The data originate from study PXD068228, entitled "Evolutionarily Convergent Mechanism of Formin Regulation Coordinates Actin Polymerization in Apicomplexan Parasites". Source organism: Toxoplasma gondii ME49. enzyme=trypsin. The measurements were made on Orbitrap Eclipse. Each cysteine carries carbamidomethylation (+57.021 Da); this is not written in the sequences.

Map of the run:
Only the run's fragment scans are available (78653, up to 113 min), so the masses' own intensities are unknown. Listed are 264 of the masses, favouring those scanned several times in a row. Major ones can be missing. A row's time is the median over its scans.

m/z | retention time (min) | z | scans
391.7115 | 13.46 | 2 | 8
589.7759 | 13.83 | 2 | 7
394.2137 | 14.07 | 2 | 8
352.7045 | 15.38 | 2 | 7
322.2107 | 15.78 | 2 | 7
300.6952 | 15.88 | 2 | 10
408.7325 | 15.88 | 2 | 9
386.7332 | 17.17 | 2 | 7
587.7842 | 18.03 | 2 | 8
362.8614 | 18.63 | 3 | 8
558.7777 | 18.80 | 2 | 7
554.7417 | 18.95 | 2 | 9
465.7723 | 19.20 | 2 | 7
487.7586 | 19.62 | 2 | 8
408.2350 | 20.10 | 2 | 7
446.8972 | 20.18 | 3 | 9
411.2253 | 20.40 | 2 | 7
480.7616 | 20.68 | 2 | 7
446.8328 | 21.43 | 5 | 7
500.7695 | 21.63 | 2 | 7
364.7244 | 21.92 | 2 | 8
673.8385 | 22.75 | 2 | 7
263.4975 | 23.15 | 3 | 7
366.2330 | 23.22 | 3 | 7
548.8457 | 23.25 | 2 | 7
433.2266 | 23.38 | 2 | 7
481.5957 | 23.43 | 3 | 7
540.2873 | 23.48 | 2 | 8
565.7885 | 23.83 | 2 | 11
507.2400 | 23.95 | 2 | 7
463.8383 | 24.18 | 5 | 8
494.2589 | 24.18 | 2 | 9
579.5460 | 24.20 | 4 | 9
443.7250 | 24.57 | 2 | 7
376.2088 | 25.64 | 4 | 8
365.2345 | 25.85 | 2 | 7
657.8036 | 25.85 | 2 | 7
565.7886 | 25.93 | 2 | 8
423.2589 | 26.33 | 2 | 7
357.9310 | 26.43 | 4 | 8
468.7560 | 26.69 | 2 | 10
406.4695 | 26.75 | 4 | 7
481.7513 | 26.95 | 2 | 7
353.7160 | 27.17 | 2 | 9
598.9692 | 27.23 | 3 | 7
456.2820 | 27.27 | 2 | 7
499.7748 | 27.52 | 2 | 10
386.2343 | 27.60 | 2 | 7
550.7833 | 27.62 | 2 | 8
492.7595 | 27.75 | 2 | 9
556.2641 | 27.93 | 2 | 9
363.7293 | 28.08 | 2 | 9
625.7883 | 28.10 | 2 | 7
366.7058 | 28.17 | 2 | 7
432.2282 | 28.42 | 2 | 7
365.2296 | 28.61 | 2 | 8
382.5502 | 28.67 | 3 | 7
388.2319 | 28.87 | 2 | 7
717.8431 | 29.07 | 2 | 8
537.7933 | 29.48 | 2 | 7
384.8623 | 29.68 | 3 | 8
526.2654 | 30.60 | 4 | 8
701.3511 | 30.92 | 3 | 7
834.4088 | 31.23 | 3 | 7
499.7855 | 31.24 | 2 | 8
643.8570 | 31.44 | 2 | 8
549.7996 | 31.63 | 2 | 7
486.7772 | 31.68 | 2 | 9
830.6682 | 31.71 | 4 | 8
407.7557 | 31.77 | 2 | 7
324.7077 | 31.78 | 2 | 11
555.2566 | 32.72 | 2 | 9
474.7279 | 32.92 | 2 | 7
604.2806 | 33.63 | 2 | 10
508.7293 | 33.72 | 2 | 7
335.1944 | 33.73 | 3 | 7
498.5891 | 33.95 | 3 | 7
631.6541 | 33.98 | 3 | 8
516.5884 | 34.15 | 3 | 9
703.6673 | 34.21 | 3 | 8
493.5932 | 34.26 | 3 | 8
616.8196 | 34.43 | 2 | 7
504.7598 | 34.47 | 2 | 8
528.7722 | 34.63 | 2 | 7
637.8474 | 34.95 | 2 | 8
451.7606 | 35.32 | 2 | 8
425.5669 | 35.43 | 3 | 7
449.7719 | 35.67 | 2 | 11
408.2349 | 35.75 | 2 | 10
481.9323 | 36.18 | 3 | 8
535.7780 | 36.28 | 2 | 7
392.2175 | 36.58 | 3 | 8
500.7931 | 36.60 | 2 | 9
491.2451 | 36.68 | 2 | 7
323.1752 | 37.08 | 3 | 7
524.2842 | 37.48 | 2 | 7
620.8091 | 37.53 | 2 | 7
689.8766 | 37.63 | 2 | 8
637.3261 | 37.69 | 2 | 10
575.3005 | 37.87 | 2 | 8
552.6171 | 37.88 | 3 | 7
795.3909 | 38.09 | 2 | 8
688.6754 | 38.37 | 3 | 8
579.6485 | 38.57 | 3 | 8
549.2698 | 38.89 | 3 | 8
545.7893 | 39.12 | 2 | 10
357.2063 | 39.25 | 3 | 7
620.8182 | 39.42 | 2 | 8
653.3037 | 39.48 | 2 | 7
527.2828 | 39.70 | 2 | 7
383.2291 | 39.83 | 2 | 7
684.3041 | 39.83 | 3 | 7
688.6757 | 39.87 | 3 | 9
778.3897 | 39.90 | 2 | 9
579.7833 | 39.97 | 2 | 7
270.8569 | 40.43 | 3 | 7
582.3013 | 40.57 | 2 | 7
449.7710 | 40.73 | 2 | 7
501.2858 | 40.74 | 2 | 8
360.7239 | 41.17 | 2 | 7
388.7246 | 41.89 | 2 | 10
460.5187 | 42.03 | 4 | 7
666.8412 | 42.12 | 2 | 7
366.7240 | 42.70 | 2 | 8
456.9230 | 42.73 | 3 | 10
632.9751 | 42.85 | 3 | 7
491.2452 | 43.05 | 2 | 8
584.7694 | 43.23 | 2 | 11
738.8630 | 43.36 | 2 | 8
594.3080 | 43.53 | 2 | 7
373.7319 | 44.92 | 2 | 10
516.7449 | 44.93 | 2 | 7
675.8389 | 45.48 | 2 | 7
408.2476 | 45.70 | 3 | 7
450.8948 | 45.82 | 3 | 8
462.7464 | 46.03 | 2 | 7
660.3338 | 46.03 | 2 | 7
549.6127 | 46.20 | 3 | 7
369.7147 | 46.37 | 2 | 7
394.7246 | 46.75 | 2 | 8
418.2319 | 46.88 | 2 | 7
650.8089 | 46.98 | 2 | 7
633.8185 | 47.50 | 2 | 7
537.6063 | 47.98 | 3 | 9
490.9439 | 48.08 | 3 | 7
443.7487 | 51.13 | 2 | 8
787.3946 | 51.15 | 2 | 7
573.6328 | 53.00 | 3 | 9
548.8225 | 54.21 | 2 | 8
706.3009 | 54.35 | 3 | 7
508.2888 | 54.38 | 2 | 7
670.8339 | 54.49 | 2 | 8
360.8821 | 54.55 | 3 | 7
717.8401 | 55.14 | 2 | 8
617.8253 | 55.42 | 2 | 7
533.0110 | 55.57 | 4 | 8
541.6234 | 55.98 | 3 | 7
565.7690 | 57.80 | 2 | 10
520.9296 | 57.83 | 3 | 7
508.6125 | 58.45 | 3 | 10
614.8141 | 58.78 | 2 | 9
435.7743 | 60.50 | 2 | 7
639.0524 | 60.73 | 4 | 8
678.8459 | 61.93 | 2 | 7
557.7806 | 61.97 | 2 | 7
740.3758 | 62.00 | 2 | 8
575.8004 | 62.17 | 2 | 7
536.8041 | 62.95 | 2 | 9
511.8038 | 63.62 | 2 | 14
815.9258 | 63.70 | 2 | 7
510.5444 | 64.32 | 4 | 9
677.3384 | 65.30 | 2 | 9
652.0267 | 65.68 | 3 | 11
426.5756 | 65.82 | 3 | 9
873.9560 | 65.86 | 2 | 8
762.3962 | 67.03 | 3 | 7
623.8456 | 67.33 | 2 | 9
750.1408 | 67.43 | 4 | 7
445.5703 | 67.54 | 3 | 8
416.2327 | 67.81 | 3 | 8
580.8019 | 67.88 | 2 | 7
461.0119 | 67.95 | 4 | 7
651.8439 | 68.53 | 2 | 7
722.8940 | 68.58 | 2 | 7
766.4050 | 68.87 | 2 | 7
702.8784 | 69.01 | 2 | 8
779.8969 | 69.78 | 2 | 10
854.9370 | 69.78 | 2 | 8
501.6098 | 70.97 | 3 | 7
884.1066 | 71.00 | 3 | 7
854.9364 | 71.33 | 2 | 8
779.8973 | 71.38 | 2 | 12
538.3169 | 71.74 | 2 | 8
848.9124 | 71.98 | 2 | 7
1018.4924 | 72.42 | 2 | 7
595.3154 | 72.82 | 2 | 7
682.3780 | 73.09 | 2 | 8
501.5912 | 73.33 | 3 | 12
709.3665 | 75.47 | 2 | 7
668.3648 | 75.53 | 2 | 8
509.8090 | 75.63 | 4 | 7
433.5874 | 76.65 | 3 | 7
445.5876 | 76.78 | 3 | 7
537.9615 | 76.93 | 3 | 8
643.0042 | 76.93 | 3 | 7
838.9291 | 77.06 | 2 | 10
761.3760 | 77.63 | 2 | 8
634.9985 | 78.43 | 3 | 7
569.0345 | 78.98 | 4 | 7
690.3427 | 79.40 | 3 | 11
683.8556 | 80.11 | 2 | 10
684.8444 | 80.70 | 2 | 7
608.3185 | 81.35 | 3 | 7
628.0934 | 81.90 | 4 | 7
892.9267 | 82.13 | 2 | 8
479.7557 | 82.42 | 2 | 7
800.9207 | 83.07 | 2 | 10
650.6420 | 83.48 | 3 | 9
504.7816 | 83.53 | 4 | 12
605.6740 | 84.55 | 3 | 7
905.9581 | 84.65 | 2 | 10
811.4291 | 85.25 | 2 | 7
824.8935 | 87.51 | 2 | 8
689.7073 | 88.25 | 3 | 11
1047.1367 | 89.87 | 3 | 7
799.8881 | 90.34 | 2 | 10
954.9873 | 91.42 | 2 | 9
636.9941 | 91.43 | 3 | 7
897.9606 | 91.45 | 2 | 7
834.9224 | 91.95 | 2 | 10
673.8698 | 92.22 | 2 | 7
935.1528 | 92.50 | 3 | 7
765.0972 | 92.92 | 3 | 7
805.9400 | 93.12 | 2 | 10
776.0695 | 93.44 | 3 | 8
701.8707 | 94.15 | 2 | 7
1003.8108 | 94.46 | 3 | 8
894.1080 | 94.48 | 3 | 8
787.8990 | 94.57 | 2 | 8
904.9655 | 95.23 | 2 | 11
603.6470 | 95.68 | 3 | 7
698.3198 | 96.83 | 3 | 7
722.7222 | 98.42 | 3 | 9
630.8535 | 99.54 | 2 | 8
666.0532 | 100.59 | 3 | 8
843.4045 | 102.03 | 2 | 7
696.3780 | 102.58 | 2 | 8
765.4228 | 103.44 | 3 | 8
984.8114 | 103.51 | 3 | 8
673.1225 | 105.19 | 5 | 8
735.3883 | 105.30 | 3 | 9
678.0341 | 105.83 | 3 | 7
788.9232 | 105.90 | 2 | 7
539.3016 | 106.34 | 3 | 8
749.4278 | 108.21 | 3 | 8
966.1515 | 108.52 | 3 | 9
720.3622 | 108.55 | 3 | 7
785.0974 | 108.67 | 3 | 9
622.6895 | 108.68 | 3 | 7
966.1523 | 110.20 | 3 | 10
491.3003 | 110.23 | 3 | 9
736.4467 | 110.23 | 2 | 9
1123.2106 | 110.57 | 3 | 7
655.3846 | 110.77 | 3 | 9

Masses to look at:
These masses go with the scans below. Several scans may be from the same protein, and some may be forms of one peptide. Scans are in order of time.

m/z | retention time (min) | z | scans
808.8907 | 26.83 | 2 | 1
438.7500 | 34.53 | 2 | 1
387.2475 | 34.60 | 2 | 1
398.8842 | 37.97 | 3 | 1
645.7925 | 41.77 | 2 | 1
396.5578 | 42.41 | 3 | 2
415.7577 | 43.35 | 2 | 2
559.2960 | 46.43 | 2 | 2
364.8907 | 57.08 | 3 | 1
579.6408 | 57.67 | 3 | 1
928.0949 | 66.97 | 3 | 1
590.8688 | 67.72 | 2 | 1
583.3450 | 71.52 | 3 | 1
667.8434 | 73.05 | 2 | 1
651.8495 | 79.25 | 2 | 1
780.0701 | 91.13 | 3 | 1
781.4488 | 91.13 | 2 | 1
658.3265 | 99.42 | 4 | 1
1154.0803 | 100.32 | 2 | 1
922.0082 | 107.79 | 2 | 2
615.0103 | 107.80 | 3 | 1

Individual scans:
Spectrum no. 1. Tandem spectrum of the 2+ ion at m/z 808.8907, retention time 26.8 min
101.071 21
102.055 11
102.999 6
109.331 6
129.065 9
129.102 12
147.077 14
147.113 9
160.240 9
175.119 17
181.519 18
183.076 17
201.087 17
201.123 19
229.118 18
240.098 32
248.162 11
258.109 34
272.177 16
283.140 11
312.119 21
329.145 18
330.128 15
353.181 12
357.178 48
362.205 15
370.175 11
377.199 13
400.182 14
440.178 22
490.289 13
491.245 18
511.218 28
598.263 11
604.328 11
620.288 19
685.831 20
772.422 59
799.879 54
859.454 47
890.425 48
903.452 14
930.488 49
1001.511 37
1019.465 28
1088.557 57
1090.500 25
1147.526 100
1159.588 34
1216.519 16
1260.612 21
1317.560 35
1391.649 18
Shortlist:
1. EAEQASAASPANIETK (prob. 99%)
From: Non-specific serine/threonine protein kinase (TGME49_268370, S8F440)
Matched peaks:
772.422 → y7
1088.557 → y11
799.879 → precursor-H2O++
930.488 → y9
357.178 → internal NIE
859.454 → y8
1001.511 → y10
1159.588 → y12
258.109 → internal EQ
240.098 → internal EQ-H2O
511.218 → b5-H2O
440.178 → b4-H2O
312.119 → b3-H2O
101.071 → imm. Q
329.145 → internal AEQ
183.076 → b2-H2O
201.087 → b2
330.128 → b3
400.182 → internal AEQA
377.199 → y3
490.289 → y4
129.102 → y1-H2O
102.055 → a1
370.175 → internal SPAN
604.328 → y5
283.140 → internal PAN
248.162 → y2
147.113 → y1

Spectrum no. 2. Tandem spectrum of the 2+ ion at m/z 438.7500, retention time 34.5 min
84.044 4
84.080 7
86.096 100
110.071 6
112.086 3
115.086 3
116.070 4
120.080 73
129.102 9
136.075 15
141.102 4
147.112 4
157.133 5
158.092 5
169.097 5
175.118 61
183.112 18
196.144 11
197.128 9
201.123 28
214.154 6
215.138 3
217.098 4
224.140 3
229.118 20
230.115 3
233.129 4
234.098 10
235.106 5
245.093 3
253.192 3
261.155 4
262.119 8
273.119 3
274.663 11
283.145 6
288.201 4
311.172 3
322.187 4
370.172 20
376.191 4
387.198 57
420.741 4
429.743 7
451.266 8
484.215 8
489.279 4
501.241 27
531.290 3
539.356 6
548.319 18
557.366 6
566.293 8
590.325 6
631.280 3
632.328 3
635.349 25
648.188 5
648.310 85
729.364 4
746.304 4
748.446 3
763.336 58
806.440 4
Shortlist:
1. QLSPYIR (prob. 98%)
From: Non-specific serine/threonine protein kinase (TGME49_268370, S8F440)
Matched peaks:
86.096 → imm. L/I
175.118 → y1
635.349 → y5
548.319 → y4
136.075 → imm. Y
274.663 → y4++
451.266 → y3
429.743 → precursor-H2O++
214.154 → a2
158.092 → y1-NH3
288.201 → y2
84.044 → imm. Q-NH3
531.290 → y4-NH3
311.172 → b3-H2O
224.140 → b2-H2O
112.086 → imm. R-NH3

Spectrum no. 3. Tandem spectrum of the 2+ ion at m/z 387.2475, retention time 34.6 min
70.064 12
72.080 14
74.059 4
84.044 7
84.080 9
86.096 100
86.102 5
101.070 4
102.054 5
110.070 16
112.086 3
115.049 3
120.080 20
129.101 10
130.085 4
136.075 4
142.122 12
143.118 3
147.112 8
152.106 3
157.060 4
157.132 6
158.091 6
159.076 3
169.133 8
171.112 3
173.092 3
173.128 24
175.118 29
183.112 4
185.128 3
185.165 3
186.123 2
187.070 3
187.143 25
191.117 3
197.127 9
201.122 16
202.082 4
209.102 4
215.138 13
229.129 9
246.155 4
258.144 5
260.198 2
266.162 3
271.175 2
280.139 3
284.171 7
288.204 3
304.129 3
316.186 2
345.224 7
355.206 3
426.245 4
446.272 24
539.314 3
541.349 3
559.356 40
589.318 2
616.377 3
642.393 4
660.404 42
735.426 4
Shortlist:
1. ITLTVAR (prob. 98%)
From: Non-specific serine/threonine protein kinase (TGME49_268370, S8F440)
Matched peaks:
86.096 → imm. L/I
660.404 → y6
559.356 → y5
175.118 → y1
187.143 → a2
173.128 → internal TV-CO
446.272 → y4
201.122 → internal TV
72.080 → imm. V
215.138 → b2
197.127 → b2-H2O
229.129 → y2-NH3
345.224 → y3
158.091 → y1-NH3
183.112 → internal TV-H2O
642.393 → y6-H2O
74.059 → imm. T
246.155 → y2
112.086 → imm. R-NH3
541.349 → y5-H2O
171.112 → internal VA
143.118 → internal VA-CO
271.175 → y5-H2O++
316.186 → internal TLT

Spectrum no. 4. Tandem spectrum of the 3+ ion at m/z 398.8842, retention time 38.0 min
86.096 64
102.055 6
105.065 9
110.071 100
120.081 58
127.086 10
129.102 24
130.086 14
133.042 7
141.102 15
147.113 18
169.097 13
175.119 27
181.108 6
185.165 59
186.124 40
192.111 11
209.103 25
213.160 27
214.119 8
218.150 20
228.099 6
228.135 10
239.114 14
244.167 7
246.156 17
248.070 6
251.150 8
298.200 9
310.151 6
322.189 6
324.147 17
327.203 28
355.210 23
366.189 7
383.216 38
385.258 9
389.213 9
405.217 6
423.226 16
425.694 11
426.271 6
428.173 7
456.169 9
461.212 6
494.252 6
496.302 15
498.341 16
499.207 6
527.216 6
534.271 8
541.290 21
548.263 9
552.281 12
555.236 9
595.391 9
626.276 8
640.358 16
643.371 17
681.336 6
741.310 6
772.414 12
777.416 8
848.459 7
Shortlist:
1. HTALEFLHAR (prob. 99%)
From: Non-specific serine/threonine protein kinase (TGME49_268370, S8F440)
Matched peaks:
110.071 → imm. H
86.096 → imm. L/I
120.081 → imm. F
383.216 → y3
175.119 → y1
209.103 → internal HA
643.371 → y5
246.156 → y2
496.302 → y4
239.114 → b2
552.281 → b5
772.414 → y6
192.111 → y3++
534.271 → b5-H2O
251.150 → internal LH
366.189 → y3-NH3
102.055 → imm. E
322.189 → y5++
310.151 → b3
181.108 → internal HA-CO
681.336 → b6-H2O

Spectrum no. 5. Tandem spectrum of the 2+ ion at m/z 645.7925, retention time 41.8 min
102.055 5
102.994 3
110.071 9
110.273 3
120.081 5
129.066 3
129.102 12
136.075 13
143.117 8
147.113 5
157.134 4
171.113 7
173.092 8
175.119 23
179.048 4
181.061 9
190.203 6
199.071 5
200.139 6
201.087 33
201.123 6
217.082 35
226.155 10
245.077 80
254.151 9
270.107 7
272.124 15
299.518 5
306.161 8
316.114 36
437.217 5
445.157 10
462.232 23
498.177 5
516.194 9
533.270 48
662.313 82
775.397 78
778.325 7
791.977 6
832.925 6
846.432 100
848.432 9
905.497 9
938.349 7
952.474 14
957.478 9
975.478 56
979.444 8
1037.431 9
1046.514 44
Shortlist:
1. DEAEALEASAER (prob. 99%)
From: Non-specific serine/threonine protein kinase (TGME49_268370, S8F440)
Matched peaks:
846.432 → y8
662.313 → y6
245.077 → b2
775.397 → y7
975.478 → y9
533.270 → y5
1046.514 → y10
316.114 → b3
217.082 → a2
201.087 → internal EA
175.119 → y1
462.232 → y4
272.124 → internal AEA
445.157 → b4
516.194 → b5
173.092 → internal EA-CO
102.055 → imm. E

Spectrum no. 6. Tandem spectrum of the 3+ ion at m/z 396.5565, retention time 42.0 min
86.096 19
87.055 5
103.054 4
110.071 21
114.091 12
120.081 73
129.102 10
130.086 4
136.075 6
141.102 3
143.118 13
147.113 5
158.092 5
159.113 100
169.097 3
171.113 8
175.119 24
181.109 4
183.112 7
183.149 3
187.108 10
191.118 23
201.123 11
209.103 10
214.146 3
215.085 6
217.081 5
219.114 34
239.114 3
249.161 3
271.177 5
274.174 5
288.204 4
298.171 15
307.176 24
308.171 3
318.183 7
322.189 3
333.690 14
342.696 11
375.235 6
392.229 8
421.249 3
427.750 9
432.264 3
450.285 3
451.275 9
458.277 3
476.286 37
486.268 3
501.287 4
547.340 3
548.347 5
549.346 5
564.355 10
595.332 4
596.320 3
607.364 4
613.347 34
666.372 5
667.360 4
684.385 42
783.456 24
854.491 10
Shortlist:
1. SVFAVAHTSLR (prob. 99%)
From: Non-specific serine/threonine protein kinase (TGME49_268370, S8F440)
Matched peaks:
159.113 → a2
120.081 → imm. F
684.385 → y6
476.286 → y4
613.347 → y5
219.114 → internal FA
307.176 → y5++
783.456 → y7
175.119 → y1
191.118 → internal FA-CO
110.071 → imm. H
86.096 → imm. L/I
298.171 → y5-H2O++
333.690 → y6-H2O++
143.118 → internal AV-CO
201.123 → internal SL
342.696 → y6++
187.108 → b2
209.103 → internal AH
854.491 → y8
427.750 → y8++
171.113 → internal AV
392.229 → y7++
318.183 → internal VFA
183.112 → internal SL-H2O
375.235 → y3
666.372 → y6-H2O
271.177 → y2-NH3
158.092 → y1-NH3
595.332 → y5-H2O
667.360 → y6-NH3
181.109 → internal AH-CO
501.287 → y9++
288.204 → y2
169.097 → b2-H2O
308.171 → internal VAH
458.277 → y4-H2O
596.320 → y5-NH3
239.114 → internal HT
486.268 → b5-H2O

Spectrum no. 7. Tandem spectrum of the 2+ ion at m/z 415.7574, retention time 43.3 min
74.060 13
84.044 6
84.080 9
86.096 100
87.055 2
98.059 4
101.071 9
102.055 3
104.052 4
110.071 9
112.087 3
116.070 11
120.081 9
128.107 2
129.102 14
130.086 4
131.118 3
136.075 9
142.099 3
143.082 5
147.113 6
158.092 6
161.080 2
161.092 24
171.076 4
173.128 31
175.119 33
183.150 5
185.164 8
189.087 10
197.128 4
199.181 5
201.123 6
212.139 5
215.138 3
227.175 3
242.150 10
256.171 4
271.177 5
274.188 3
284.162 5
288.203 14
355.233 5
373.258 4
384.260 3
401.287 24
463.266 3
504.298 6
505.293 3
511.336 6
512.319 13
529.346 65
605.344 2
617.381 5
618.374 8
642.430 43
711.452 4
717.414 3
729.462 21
Shortlist:
1. TSIQLLR (prob. 99%)
From: Non-specific serine/threonine protein kinase (TGME49_268370, S8F440)
Matched peaks:
86.096 → imm. L/I
529.346 → y4
642.430 → y5
175.119 → y1
173.128 → internal SI-CO
401.287 → y3
161.092 → a2
729.462 → y6
288.203 → y2
512.319 → y4-NH3
74.060 → a1
189.087 → b2
242.150 → internal IQ
101.071 → imm. Q
84.044 → imm. Q-NH3
511.336 → y4-H2O
158.092 → y1-NH3
201.123 → internal SI
271.177 → y2-NH3
199.181 → internal LL-CO
355.233 → internal IQL
284.162 → b3-H2O
171.076 → b2-H2O
711.452 → y6-H2O
112.087 → imm. R-NH3
227.175 → internal LL
384.260 → y3-NH3

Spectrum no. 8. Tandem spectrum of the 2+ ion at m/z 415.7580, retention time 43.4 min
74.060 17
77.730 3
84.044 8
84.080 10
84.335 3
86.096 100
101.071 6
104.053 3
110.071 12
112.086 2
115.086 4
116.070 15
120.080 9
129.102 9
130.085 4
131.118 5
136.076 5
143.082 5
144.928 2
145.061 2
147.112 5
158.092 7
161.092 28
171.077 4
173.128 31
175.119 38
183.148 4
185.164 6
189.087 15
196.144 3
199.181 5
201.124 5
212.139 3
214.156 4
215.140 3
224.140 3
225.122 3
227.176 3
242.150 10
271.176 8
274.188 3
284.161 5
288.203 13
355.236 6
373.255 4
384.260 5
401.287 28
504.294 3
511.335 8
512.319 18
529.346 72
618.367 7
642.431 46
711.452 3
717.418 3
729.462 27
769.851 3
The same precursor as scan 7 and at about the same time. Shared peaks include scan 7's b2, y1, y2, y3, y4, y5 and y6.
Shortlist:
1. TSIQLLR (prob. 99%)
From: Non-specific serine/threonine protein kinase (TGME49_268370, S8F440)
Matched peaks:
86.096 → imm. L/I
529.346 → y4
642.431 → y5
175.119 → y1
173.128 → internal SI-CO
161.092 → a2
401.287 → y3
729.462 → y6
512.319 → y4-NH3
74.060 → a1
189.087 → b2
288.203 → y2
242.150 → internal IQ
511.335 → y4-H2O
271.176 → y2-NH3
84.044 → imm. Q-NH3
158.092 → y1-NH3
101.071 → imm. Q
355.236 → internal IQL
284.161 → b3-H2O
199.181 → internal LL-CO
201.124 → internal SI
384.260 → y3-NH3
171.077 → b2-H2O
214.156 → internal IQ-CO
227.176 → internal LL
711.452 → y6-H2O
112.086 → imm. R-NH3

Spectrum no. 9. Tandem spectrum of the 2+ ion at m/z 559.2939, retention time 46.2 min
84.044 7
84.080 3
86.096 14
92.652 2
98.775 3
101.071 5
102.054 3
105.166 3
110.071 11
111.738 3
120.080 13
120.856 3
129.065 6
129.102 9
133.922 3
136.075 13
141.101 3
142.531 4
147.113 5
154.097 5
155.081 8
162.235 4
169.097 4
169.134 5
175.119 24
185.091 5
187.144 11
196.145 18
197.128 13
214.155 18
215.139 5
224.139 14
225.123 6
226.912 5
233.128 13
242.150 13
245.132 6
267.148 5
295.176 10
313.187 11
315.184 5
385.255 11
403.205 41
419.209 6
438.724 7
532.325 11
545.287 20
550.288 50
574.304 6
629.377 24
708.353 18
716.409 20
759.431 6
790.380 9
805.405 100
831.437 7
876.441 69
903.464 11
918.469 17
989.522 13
Shortlist:
1. QLAPYCPIR (prob. 99%)
From: Non-specific serine/threonine protein kinase (TGME49_268370, S8F440)
Matched peaks:
805.405 → y6
876.441 → y7
550.288 → precursor-H2O++
403.205 → y6++
175.119 → y1
545.287 → y4
214.155 → a2
708.353 → y5
224.139 → b2-H2O
86.096 → imm. L/I
136.075 → imm. Y
989.522 → y8
242.150 → b2
385.255 → y3
313.187 → b3
295.176 → b3-H2O
438.724 → y7++
84.044 → imm. Q-NH3
225.123 → b2-NH3
101.071 → a1
169.097 → internal AP
141.101 → internal AP-CO

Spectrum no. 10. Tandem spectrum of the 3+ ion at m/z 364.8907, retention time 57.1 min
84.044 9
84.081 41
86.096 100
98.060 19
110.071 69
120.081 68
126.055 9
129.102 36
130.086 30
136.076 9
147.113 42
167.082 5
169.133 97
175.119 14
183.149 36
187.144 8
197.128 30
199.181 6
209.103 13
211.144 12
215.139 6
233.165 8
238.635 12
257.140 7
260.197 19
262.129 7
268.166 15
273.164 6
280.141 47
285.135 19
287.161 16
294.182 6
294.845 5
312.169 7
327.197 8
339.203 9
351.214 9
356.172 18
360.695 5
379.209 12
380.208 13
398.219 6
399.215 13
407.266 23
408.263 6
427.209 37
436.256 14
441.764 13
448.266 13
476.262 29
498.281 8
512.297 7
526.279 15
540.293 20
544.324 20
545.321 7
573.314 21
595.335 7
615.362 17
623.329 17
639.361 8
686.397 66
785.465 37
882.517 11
Shortlist:
1. LPPVAAHFLK (prob. 99%)
From: Non-specific serine/threonine protein kinase (TGME49_268370, S8F440)
Matched peaks:
86.096 → imm. L/I
169.133 → internal PV-CO
110.071 → imm. H
120.081 → imm. F
686.397 → b7
280.141 → internal AAH
147.113 → y1
84.081 → imm. K-NH3
785.465 → y7
427.209 → internal AAHF
129.102 → y1-H2O
183.149 → a2
197.128 → internal PV
130.086 → y1-NH3
476.262 → internal PVAAH
407.266 → b4
573.314 → internal PPVAAH
544.324 → y4
285.135 → internal HF
260.197 → y2
356.172 → internal AHF
615.362 → y5
623.329 → internal PVAAHF
268.166 → internal PVA
436.256 → internal PPVAA
209.103 → internal AH
441.764 → y8++
211.144 → b2
379.209 → internal VAAH
882.517 → y8
339.203 → internal PVAA
327.197 → y9+++
257.140 → internal HF-CO
294.182 → internal PPV
398.219 → internal HFL
294.845 → y8+++

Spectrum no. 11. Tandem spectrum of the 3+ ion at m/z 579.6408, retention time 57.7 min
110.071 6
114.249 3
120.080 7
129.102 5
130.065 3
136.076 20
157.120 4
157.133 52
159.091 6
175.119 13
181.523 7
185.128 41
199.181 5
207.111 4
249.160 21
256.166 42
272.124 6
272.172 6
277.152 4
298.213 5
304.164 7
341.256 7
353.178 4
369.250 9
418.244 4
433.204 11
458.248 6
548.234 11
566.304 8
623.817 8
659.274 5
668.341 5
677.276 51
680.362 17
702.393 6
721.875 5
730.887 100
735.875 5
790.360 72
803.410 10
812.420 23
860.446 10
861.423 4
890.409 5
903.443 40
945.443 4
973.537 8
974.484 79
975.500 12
Shortlist:
1. LYTLDRPNAFQGVSR (prob. 99%)
From: Non-specific serine/threonine protein kinase (TGME49_268370, S8F440)
Matched peaks:
730.887 → y13++
812.420 → y14++
249.160 → a2
136.076 → imm. Y
680.362 → y12++
175.119 → y1
975.500 → y9
803.410 → y14-H2O++
860.446 → y8-H2O
566.304 → y10++
623.817 → y11++
120.080 → imm. F
721.875 → y13-H2O++
277.152 → b2
861.423 → y8-NH3
418.244 → y4

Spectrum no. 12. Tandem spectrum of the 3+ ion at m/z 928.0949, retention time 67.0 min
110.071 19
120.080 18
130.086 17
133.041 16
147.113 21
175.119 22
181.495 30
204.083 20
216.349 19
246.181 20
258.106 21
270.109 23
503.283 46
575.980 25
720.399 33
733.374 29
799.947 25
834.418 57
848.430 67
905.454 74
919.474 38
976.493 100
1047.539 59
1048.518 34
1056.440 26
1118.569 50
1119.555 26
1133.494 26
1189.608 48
Shortlist:
1. GKEATEETSAEASACAAAAAATTEAGEVK (prob. 90%)
From: Non-specific serine/threonine protein kinase (TGME49_268370, S8F440)
Matched peaks:
976.493 → y10
905.454 → y9
1047.539 → y11
834.418 → y8
1118.569 → y12
1189.608 → y13
503.283 → y5
733.374 → y7
1133.494 → b11
147.113 → y1
258.106 → internal EAG
246.181 → y2
130.086 → y1-NH3
133.041 → imm. C(cam)

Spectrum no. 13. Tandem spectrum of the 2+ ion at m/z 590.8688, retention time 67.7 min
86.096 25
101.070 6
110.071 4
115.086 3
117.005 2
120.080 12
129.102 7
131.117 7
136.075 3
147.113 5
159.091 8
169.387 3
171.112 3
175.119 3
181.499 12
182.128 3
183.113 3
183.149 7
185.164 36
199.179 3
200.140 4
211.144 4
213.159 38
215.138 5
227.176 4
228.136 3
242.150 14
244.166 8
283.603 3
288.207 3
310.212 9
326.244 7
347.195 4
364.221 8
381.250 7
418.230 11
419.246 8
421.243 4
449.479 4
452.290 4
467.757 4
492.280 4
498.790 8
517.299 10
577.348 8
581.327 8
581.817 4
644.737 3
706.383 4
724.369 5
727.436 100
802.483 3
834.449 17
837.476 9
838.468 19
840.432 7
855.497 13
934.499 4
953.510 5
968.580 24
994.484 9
Shortlist:
1. VLLQPLVAAEK (prob. 99%)
From: Non-specific serine/threonine protein kinase (TGME49_268370, S8F440)
Matched peaks:
727.436 → y7
213.159 → b2
185.164 → a2
86.096 → imm. L/I
968.580 → y9
838.468 → y8-NH3
242.150 → internal LQ
855.497 → y8
418.230 → y4
517.299 → y5
310.212 → internal PLV
837.476 → y8-H2O
364.221 → y7++
581.327 → internal PLVAAE
419.246 → y8-H2O++
183.149 → internal PL-CO
129.102 → y1-H2O
381.250 → internal PLVA
326.244 → b3
101.070 → imm. Q
147.113 → y1
211.144 → internal PL
452.290 → internal LLQP
227.176 → internal LL
347.195 → y3
199.179 → internal LL-CO
171.112 → internal VA

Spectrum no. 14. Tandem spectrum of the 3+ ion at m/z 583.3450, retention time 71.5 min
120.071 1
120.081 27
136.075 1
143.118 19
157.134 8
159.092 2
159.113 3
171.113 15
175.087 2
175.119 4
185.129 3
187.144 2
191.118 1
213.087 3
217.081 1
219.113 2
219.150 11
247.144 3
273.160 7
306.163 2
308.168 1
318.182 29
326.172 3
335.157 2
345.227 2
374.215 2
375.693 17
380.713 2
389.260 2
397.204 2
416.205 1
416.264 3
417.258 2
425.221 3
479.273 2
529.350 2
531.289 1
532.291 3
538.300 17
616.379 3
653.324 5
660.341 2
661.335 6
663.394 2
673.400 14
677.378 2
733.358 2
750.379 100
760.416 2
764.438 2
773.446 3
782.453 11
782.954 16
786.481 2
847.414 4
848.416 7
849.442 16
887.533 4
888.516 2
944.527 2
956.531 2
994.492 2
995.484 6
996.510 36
Shortlist:
1. ALPRPQPTTLGSLAGLR (prob. 90%)
From: Non-specific serine/threonine protein kinase (TGME49_268370, S8F440)
Matched peaks:
782.954 → y15++ M+1
673.400 → y7
782.453 → y15++
157.134 → a2
175.119 → y1
887.533 → y9
416.264 → y4
773.446 → y15-H2O++
185.129 → b2
616.379 → y6
786.481 → y8
345.227 → y3
663.394 → b6
529.350 → y5
944.527 → b9-H2O

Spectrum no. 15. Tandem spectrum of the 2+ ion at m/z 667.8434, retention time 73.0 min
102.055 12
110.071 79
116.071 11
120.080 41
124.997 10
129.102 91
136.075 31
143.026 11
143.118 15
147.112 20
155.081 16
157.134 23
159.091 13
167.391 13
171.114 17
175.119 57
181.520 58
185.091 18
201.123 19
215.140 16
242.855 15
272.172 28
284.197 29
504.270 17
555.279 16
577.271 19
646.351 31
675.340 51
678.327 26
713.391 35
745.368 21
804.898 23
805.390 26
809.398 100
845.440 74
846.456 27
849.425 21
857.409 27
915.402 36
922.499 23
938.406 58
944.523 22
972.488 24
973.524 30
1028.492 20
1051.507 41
Shortlist:
1. AVLLEMTSPMSR (prob. 99%)
From: Non-specific serine/threonine protein kinase (TGME49_268370, S8F440)
Matched peaks:
845.440 → b8
938.406 → y8
175.119 → y1
1051.507 → y9
284.197 → b3
678.327 → y6
577.271 → y5
171.114 → b2
143.118 → a2
102.055 → imm. E

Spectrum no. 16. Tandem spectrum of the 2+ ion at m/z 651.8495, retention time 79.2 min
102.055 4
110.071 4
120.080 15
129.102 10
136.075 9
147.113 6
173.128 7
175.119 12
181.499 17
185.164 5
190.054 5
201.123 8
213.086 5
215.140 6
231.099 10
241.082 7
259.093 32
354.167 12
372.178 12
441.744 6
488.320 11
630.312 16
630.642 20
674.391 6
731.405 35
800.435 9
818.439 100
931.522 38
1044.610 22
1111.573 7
Shortlist:
1. EELLSGADSLLR (prob. 99%)
From: Non-specific serine/threonine protein kinase (TGME49_268370, S8F440)
Matched peaks:
818.439 → y8
931.522 → y9
731.405 → y7
259.093 → b2
1044.610 → y10
372.178 → b3
354.167 → b3-H2O
175.119 → y1
488.320 → y4
231.099 → a2
800.435 → y8-H2O
201.123 → internal LS
173.128 → internal LS-CO
241.082 → b2-H2O
102.055 → a1

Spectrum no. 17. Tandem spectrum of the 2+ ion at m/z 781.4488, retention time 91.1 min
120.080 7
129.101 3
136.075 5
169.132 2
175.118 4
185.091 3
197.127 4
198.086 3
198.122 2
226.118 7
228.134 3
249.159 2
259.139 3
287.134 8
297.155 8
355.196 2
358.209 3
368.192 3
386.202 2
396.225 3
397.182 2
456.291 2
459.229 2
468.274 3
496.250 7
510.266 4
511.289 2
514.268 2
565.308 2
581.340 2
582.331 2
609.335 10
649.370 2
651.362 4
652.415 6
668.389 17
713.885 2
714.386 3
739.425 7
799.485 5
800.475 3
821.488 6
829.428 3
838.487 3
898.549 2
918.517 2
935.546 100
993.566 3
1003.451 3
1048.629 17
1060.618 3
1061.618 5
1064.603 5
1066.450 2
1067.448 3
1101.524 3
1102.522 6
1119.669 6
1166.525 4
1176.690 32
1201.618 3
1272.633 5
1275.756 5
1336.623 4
Shortlist:
1. GTGAVGALPVAPPWIR (prob. 99%)
From: Non-specific serine/threonine protein kinase (TGME49_268370, S8F440)
Matched peaks:
935.546 → y8
1176.690 → y11
1048.629 → y9
668.389 → y5
609.335 → b8-H2O
287.134 → b4
496.250 → b7-H2O
739.425 → y6
1119.669 → y10
1275.756 → y12
651.362 → y5-NH3
197.127 → internal PV
175.118 → y1
259.139 → a4
838.487 → y7
198.086 → b3-H2O
468.274 → y8++
368.192 → b5-H2O
358.209 → a5
228.134 → internal GAV
918.517 → y8-NH3
169.132 → internal PV-CO
386.202 → b5
514.268 → b7

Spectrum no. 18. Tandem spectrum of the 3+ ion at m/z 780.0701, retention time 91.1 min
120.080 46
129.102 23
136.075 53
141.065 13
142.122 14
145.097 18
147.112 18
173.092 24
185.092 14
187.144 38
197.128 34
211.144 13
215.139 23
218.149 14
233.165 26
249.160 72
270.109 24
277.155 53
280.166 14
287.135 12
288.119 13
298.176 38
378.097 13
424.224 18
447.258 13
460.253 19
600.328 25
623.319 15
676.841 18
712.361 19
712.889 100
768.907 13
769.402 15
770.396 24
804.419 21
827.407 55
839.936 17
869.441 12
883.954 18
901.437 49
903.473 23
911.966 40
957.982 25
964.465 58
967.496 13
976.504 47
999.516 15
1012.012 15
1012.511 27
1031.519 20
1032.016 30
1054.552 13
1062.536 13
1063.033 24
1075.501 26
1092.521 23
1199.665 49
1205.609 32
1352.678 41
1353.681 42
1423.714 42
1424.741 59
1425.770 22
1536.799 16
Shortlist:
1. LTTAEGSAALAFLQHGFYNQAK (prob. 99%)
From: Non-specific serine/threonine protein kinase (TGME49_268370, S8F440)
Matched peaks:
964.465 → y8
827.407 → y7
136.075 → imm. Y
976.504 → y18++
120.080 → imm. F
1353.681 → y11 M+1
1423.714 → y12
1352.678 → y11
911.966 → y17++
298.176 → b3-H2O
187.144 → a2
197.128 → b2-H2O
1205.609 → y10
1012.511 → y19++ M+1
1075.501 → y9-NH3
173.092 → internal TA
1063.033 → y20++ M+1
770.396 → y6
1092.521 → y9
215.139 → b2
129.102 → y1-H2O
804.419 → y14++
712.361 → y12++
460.253 → y4
145.097 → internal TA-CO
147.112 → y1
676.841 → y11++
839.936 → y15++
1536.799 → y13
1012.012 → y19++
623.319 → y5
769.402 → y13++ M+1
218.149 → y2
768.907 → y13++
1062.536 → y20++
967.496 → y18-H2O++
287.135 → internal GSAA

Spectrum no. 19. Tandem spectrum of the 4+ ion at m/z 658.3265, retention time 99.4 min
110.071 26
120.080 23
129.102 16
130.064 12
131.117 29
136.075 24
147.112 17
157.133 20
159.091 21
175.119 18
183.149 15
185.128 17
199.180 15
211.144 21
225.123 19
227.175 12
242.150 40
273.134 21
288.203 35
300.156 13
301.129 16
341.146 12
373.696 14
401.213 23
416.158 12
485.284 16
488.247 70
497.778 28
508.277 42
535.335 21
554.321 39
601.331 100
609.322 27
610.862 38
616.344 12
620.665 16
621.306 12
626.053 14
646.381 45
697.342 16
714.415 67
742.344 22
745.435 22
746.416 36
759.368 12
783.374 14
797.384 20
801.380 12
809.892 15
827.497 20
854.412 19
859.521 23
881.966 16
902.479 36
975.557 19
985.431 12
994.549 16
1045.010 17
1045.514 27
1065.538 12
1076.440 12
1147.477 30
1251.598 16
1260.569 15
Shortlist:
1. LQNWDLLEHMVDAYGVHTPYTK (prob. 90%)
From: Non-specific serine/threonine protein kinase (TGME49_268370, S8F440)
Matched peaks:
508.277 → y4
242.150 → b2
902.479 → y8
609.322 → y5
1045.514 → y18++ M+1
110.071 → imm. H
136.075 → imm. Y
159.091 → imm. W
225.123 → b2-NH3
1045.010 → y18++
147.112 → y1
129.102 → y1-H2O
1251.598 → y11
809.892 → y14++
783.374 → b13++
373.696 → y6++
801.380 → y14-NH3++
416.158 → internal NWD
1065.538 → y9
Probably co-isolated: AILDCVEDCALLLSPER, charge 3, m/z 658.66; its peaks: y1 175.119, b2 185.128, y3 401.213, y4 488.247, y5 601.331, y6 714.415, y7 827.497, b9 1076.440, b10 1147.477, b11 1260.569

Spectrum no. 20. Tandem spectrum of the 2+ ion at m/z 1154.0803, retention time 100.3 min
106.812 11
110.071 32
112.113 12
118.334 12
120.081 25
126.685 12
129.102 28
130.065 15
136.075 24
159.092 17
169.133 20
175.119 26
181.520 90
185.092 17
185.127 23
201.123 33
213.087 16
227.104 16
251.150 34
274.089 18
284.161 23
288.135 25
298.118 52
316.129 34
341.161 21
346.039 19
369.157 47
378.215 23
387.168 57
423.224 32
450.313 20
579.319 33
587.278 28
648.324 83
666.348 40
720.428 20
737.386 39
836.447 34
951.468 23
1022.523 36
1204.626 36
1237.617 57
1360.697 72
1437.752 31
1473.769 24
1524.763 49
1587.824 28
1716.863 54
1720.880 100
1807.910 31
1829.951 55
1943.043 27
Shortlist:
1. EWALSPVSSLSQADVASGVFEK (prob. 99%)
From: Non-specific serine/threonine protein kinase (TGME49_268370, S8F440)
Matched peaks:
1720.880 → y17
648.324 → y6-H2O
1237.617 → y12
387.168 → b3
298.118 → b2-H2O
1524.763 → y15
369.157 → b3-H2O
666.348 → y6
737.386 → y7
1022.523 → y10
316.129 → b2
836.447 → y8
579.319 → y5
201.123 → internal LS
423.224 → y3
1807.910 → y18
587.278 → b5
129.102 → y1-H2O
288.135 → a2
120.081 → imm. F
951.468 → y9
284.161 → internal SPV
159.092 → imm. W
185.092 → internal SP

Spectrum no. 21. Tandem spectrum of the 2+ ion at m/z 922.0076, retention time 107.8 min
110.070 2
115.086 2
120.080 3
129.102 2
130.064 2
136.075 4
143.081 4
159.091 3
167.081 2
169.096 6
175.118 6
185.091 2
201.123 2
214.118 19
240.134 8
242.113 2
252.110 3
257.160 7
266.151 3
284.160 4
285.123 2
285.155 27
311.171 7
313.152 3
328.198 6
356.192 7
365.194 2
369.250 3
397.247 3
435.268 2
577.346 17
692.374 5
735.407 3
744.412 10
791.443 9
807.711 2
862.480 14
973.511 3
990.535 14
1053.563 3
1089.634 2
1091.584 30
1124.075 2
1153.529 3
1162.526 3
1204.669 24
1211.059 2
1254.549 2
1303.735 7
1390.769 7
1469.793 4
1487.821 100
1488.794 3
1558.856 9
Shortlist:
1. AAAAAPSVLTQAVDAALFR (prob. 99%)
From: Non-specific serine/threonine protein kinase (TGME49_268370, S8F440)
Matched peaks:
1487.821 → y14
1091.584 → y10
285.155 → b4
1204.669 → y11
214.118 → b3
577.346 → y5
990.535 → y9
862.480 → y8
744.412 → y14++
1558.856 → y15
791.443 → y7
240.134 → internal AAP
257.160 → a4
356.192 → b5
1390.769 → y13
311.171 → internal AAAP
1303.735 → y12
169.096 → internal AP
328.198 → a5
175.118 → y1
692.374 → y6
284.160 → internal PSV
143.081 → b2
120.080 → imm. F
266.151 → internal PSV-H2O
973.511 → y9-NH3
397.247 → internal PSVL
735.407 → y14-H2O++
435.268 → y3
115.086 → a2
185.091 → internal PS
167.081 → internal PS-H2O

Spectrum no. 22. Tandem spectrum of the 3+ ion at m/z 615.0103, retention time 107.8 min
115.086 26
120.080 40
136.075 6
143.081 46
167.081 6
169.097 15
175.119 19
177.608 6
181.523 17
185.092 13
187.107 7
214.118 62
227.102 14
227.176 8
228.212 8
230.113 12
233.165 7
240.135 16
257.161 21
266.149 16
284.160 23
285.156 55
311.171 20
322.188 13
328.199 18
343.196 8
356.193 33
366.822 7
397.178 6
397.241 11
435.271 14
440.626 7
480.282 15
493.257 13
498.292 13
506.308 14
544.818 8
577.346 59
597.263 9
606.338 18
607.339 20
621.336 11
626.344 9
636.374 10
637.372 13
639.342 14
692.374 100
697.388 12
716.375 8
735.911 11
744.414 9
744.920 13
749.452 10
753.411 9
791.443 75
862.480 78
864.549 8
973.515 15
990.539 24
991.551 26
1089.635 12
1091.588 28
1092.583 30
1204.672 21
The same neutral mass as scan 21, at another charge and at about the same time. The peaks in common include scan 21's y5, y6, y7, y8, y9, y10, y11 and y14++.
Shortlist:
1. AAAAAPSVLTQAVDAALFR (prob. 99%)
From: Non-specific serine/threonine protein kinase (TGME49_268370, S8F440)
Matched peaks:
692.374 → y6
862.480 → y8
791.443 → y7
214.118 → b3
577.346 → y5
285.156 → b4
143.081 → b2
120.080 → imm. F
356.193 → b5
1092.583 → y10 M+1
1091.588 → y10
991.551 → y9 M+1
115.086 → a2
990.539 → y9
284.160 → internal PSV
257.161 → a4
1204.672 → y11
311.171 → internal AAAP
175.119 → y1
328.199 → a5
240.135 → internal AAP
266.149 → internal PSV-H2O
169.097 → internal AP
973.515 → y9-NH3
506.308 → y4
435.271 → y3
639.342 → b8
185.092 → internal PS
744.920 → y14++ M+1
322.188 → y2
498.292 → internal PSVLT
230.113 → internal TQ
621.336 → b8-H2O
744.414 → y14++
343.196 → internal LTQ
187.107 → internal SV
167.081 → internal PS-H2O

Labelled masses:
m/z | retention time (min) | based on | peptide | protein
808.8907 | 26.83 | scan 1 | EAEQASAASPANIETK | Non-specific serine/threonine protein kinase (S8F440)
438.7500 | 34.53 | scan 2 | QLSPYIR | Non-specific serine/threonine protein kinase (S8F440)
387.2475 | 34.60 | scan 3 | ITLTVAR | Non-specific serine/threonine protein kinase (S8F440)
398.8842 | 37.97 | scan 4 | HTALEFLHAR | Non-specific serine/threonine protein kinase (S8F440)
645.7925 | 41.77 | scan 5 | DEAEALEASAER | Non-specific serine/threonine protein kinase (S8F440)
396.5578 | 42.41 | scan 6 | SVFAVAHTSLR | Non-specific serine/threonine protein kinase (S8F440)
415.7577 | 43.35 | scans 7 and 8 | TSIQLLR | Non-specific serine/threonine protein kinase (S8F440)
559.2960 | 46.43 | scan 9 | QLAPYCPIR | Non-specific serine/threonine protein kinase (S8F440)
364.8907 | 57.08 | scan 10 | LPPVAAHFLK | Non-specific serine/threonine protein kinase (S8F440)
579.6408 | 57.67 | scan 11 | LYTLDRPNAFQGVSR | Non-specific serine/threonine protein kinase (S8F440)
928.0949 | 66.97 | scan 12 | GKEATEETSAEASACAAAAAATTEAGEVK | Non-specific serine/threonine protein kinase (S8F440)
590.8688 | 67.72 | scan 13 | VLLQPLVAAEK | Non-specific serine/threonine protein kinase (S8F440)
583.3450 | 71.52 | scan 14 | ALPRPQPTTLGSLAGLR | Non-specific serine/threonine protein kinase (S8F440)
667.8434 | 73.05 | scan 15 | AVLLEMTSPMSR | Non-specific serine/threonine protein kinase (S8F440)
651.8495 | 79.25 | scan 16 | EELLSGADSLLR | Non-specific serine/threonine protein kinase (S8F440)
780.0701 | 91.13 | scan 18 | LTTAEGSAALAFLQHGFYNQAK | Non-specific serine/threonine protein kinase (S8F440)
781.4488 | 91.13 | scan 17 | GTGAVGALPVAPPWIR | Non-specific serine/threonine protein kinase (S8F440)
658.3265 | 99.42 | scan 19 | LQNWDLLEHMVDAYGVHTPYTK | Non-specific serine/threonine protein kinase (S8F440)
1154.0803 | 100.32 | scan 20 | EWALSPVSSLSQADVASGVFEK | Non-specific serine/threonine protein kinase (S8F440)
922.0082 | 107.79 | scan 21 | AAAAAPSVLTQAVDAALFR | Non-specific serine/threonine protein kinase (S8F440)
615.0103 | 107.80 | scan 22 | AAAAAPSVLTQAVDAALFR | Non-specific serine/threonine protein kinase (S8F440)

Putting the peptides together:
- Scans 1, 2, 3, 4, 5, 6, 7, 8, 9, 10, 11, 12, 13, 14, 15, 16, 17, 18, 19, 20, 21 and 22: 20 peptides of Non-specific serine/threonine protein kinase (TGME49_268370, S8F440). These scans cover residues 4221-4237, 4289-4300, 4395-4405, 4609-4630, 4660-4666, 4901-4907, 5078-5093, 5271-5281, 5320-5338, 6210-6225, 6393-6402, 6452-6463, 6557-6563, 7005-7026, 7093-7114, 7389-7415, 7526-7534, 7661-7670 and 8110-8138 of its 8430 residues.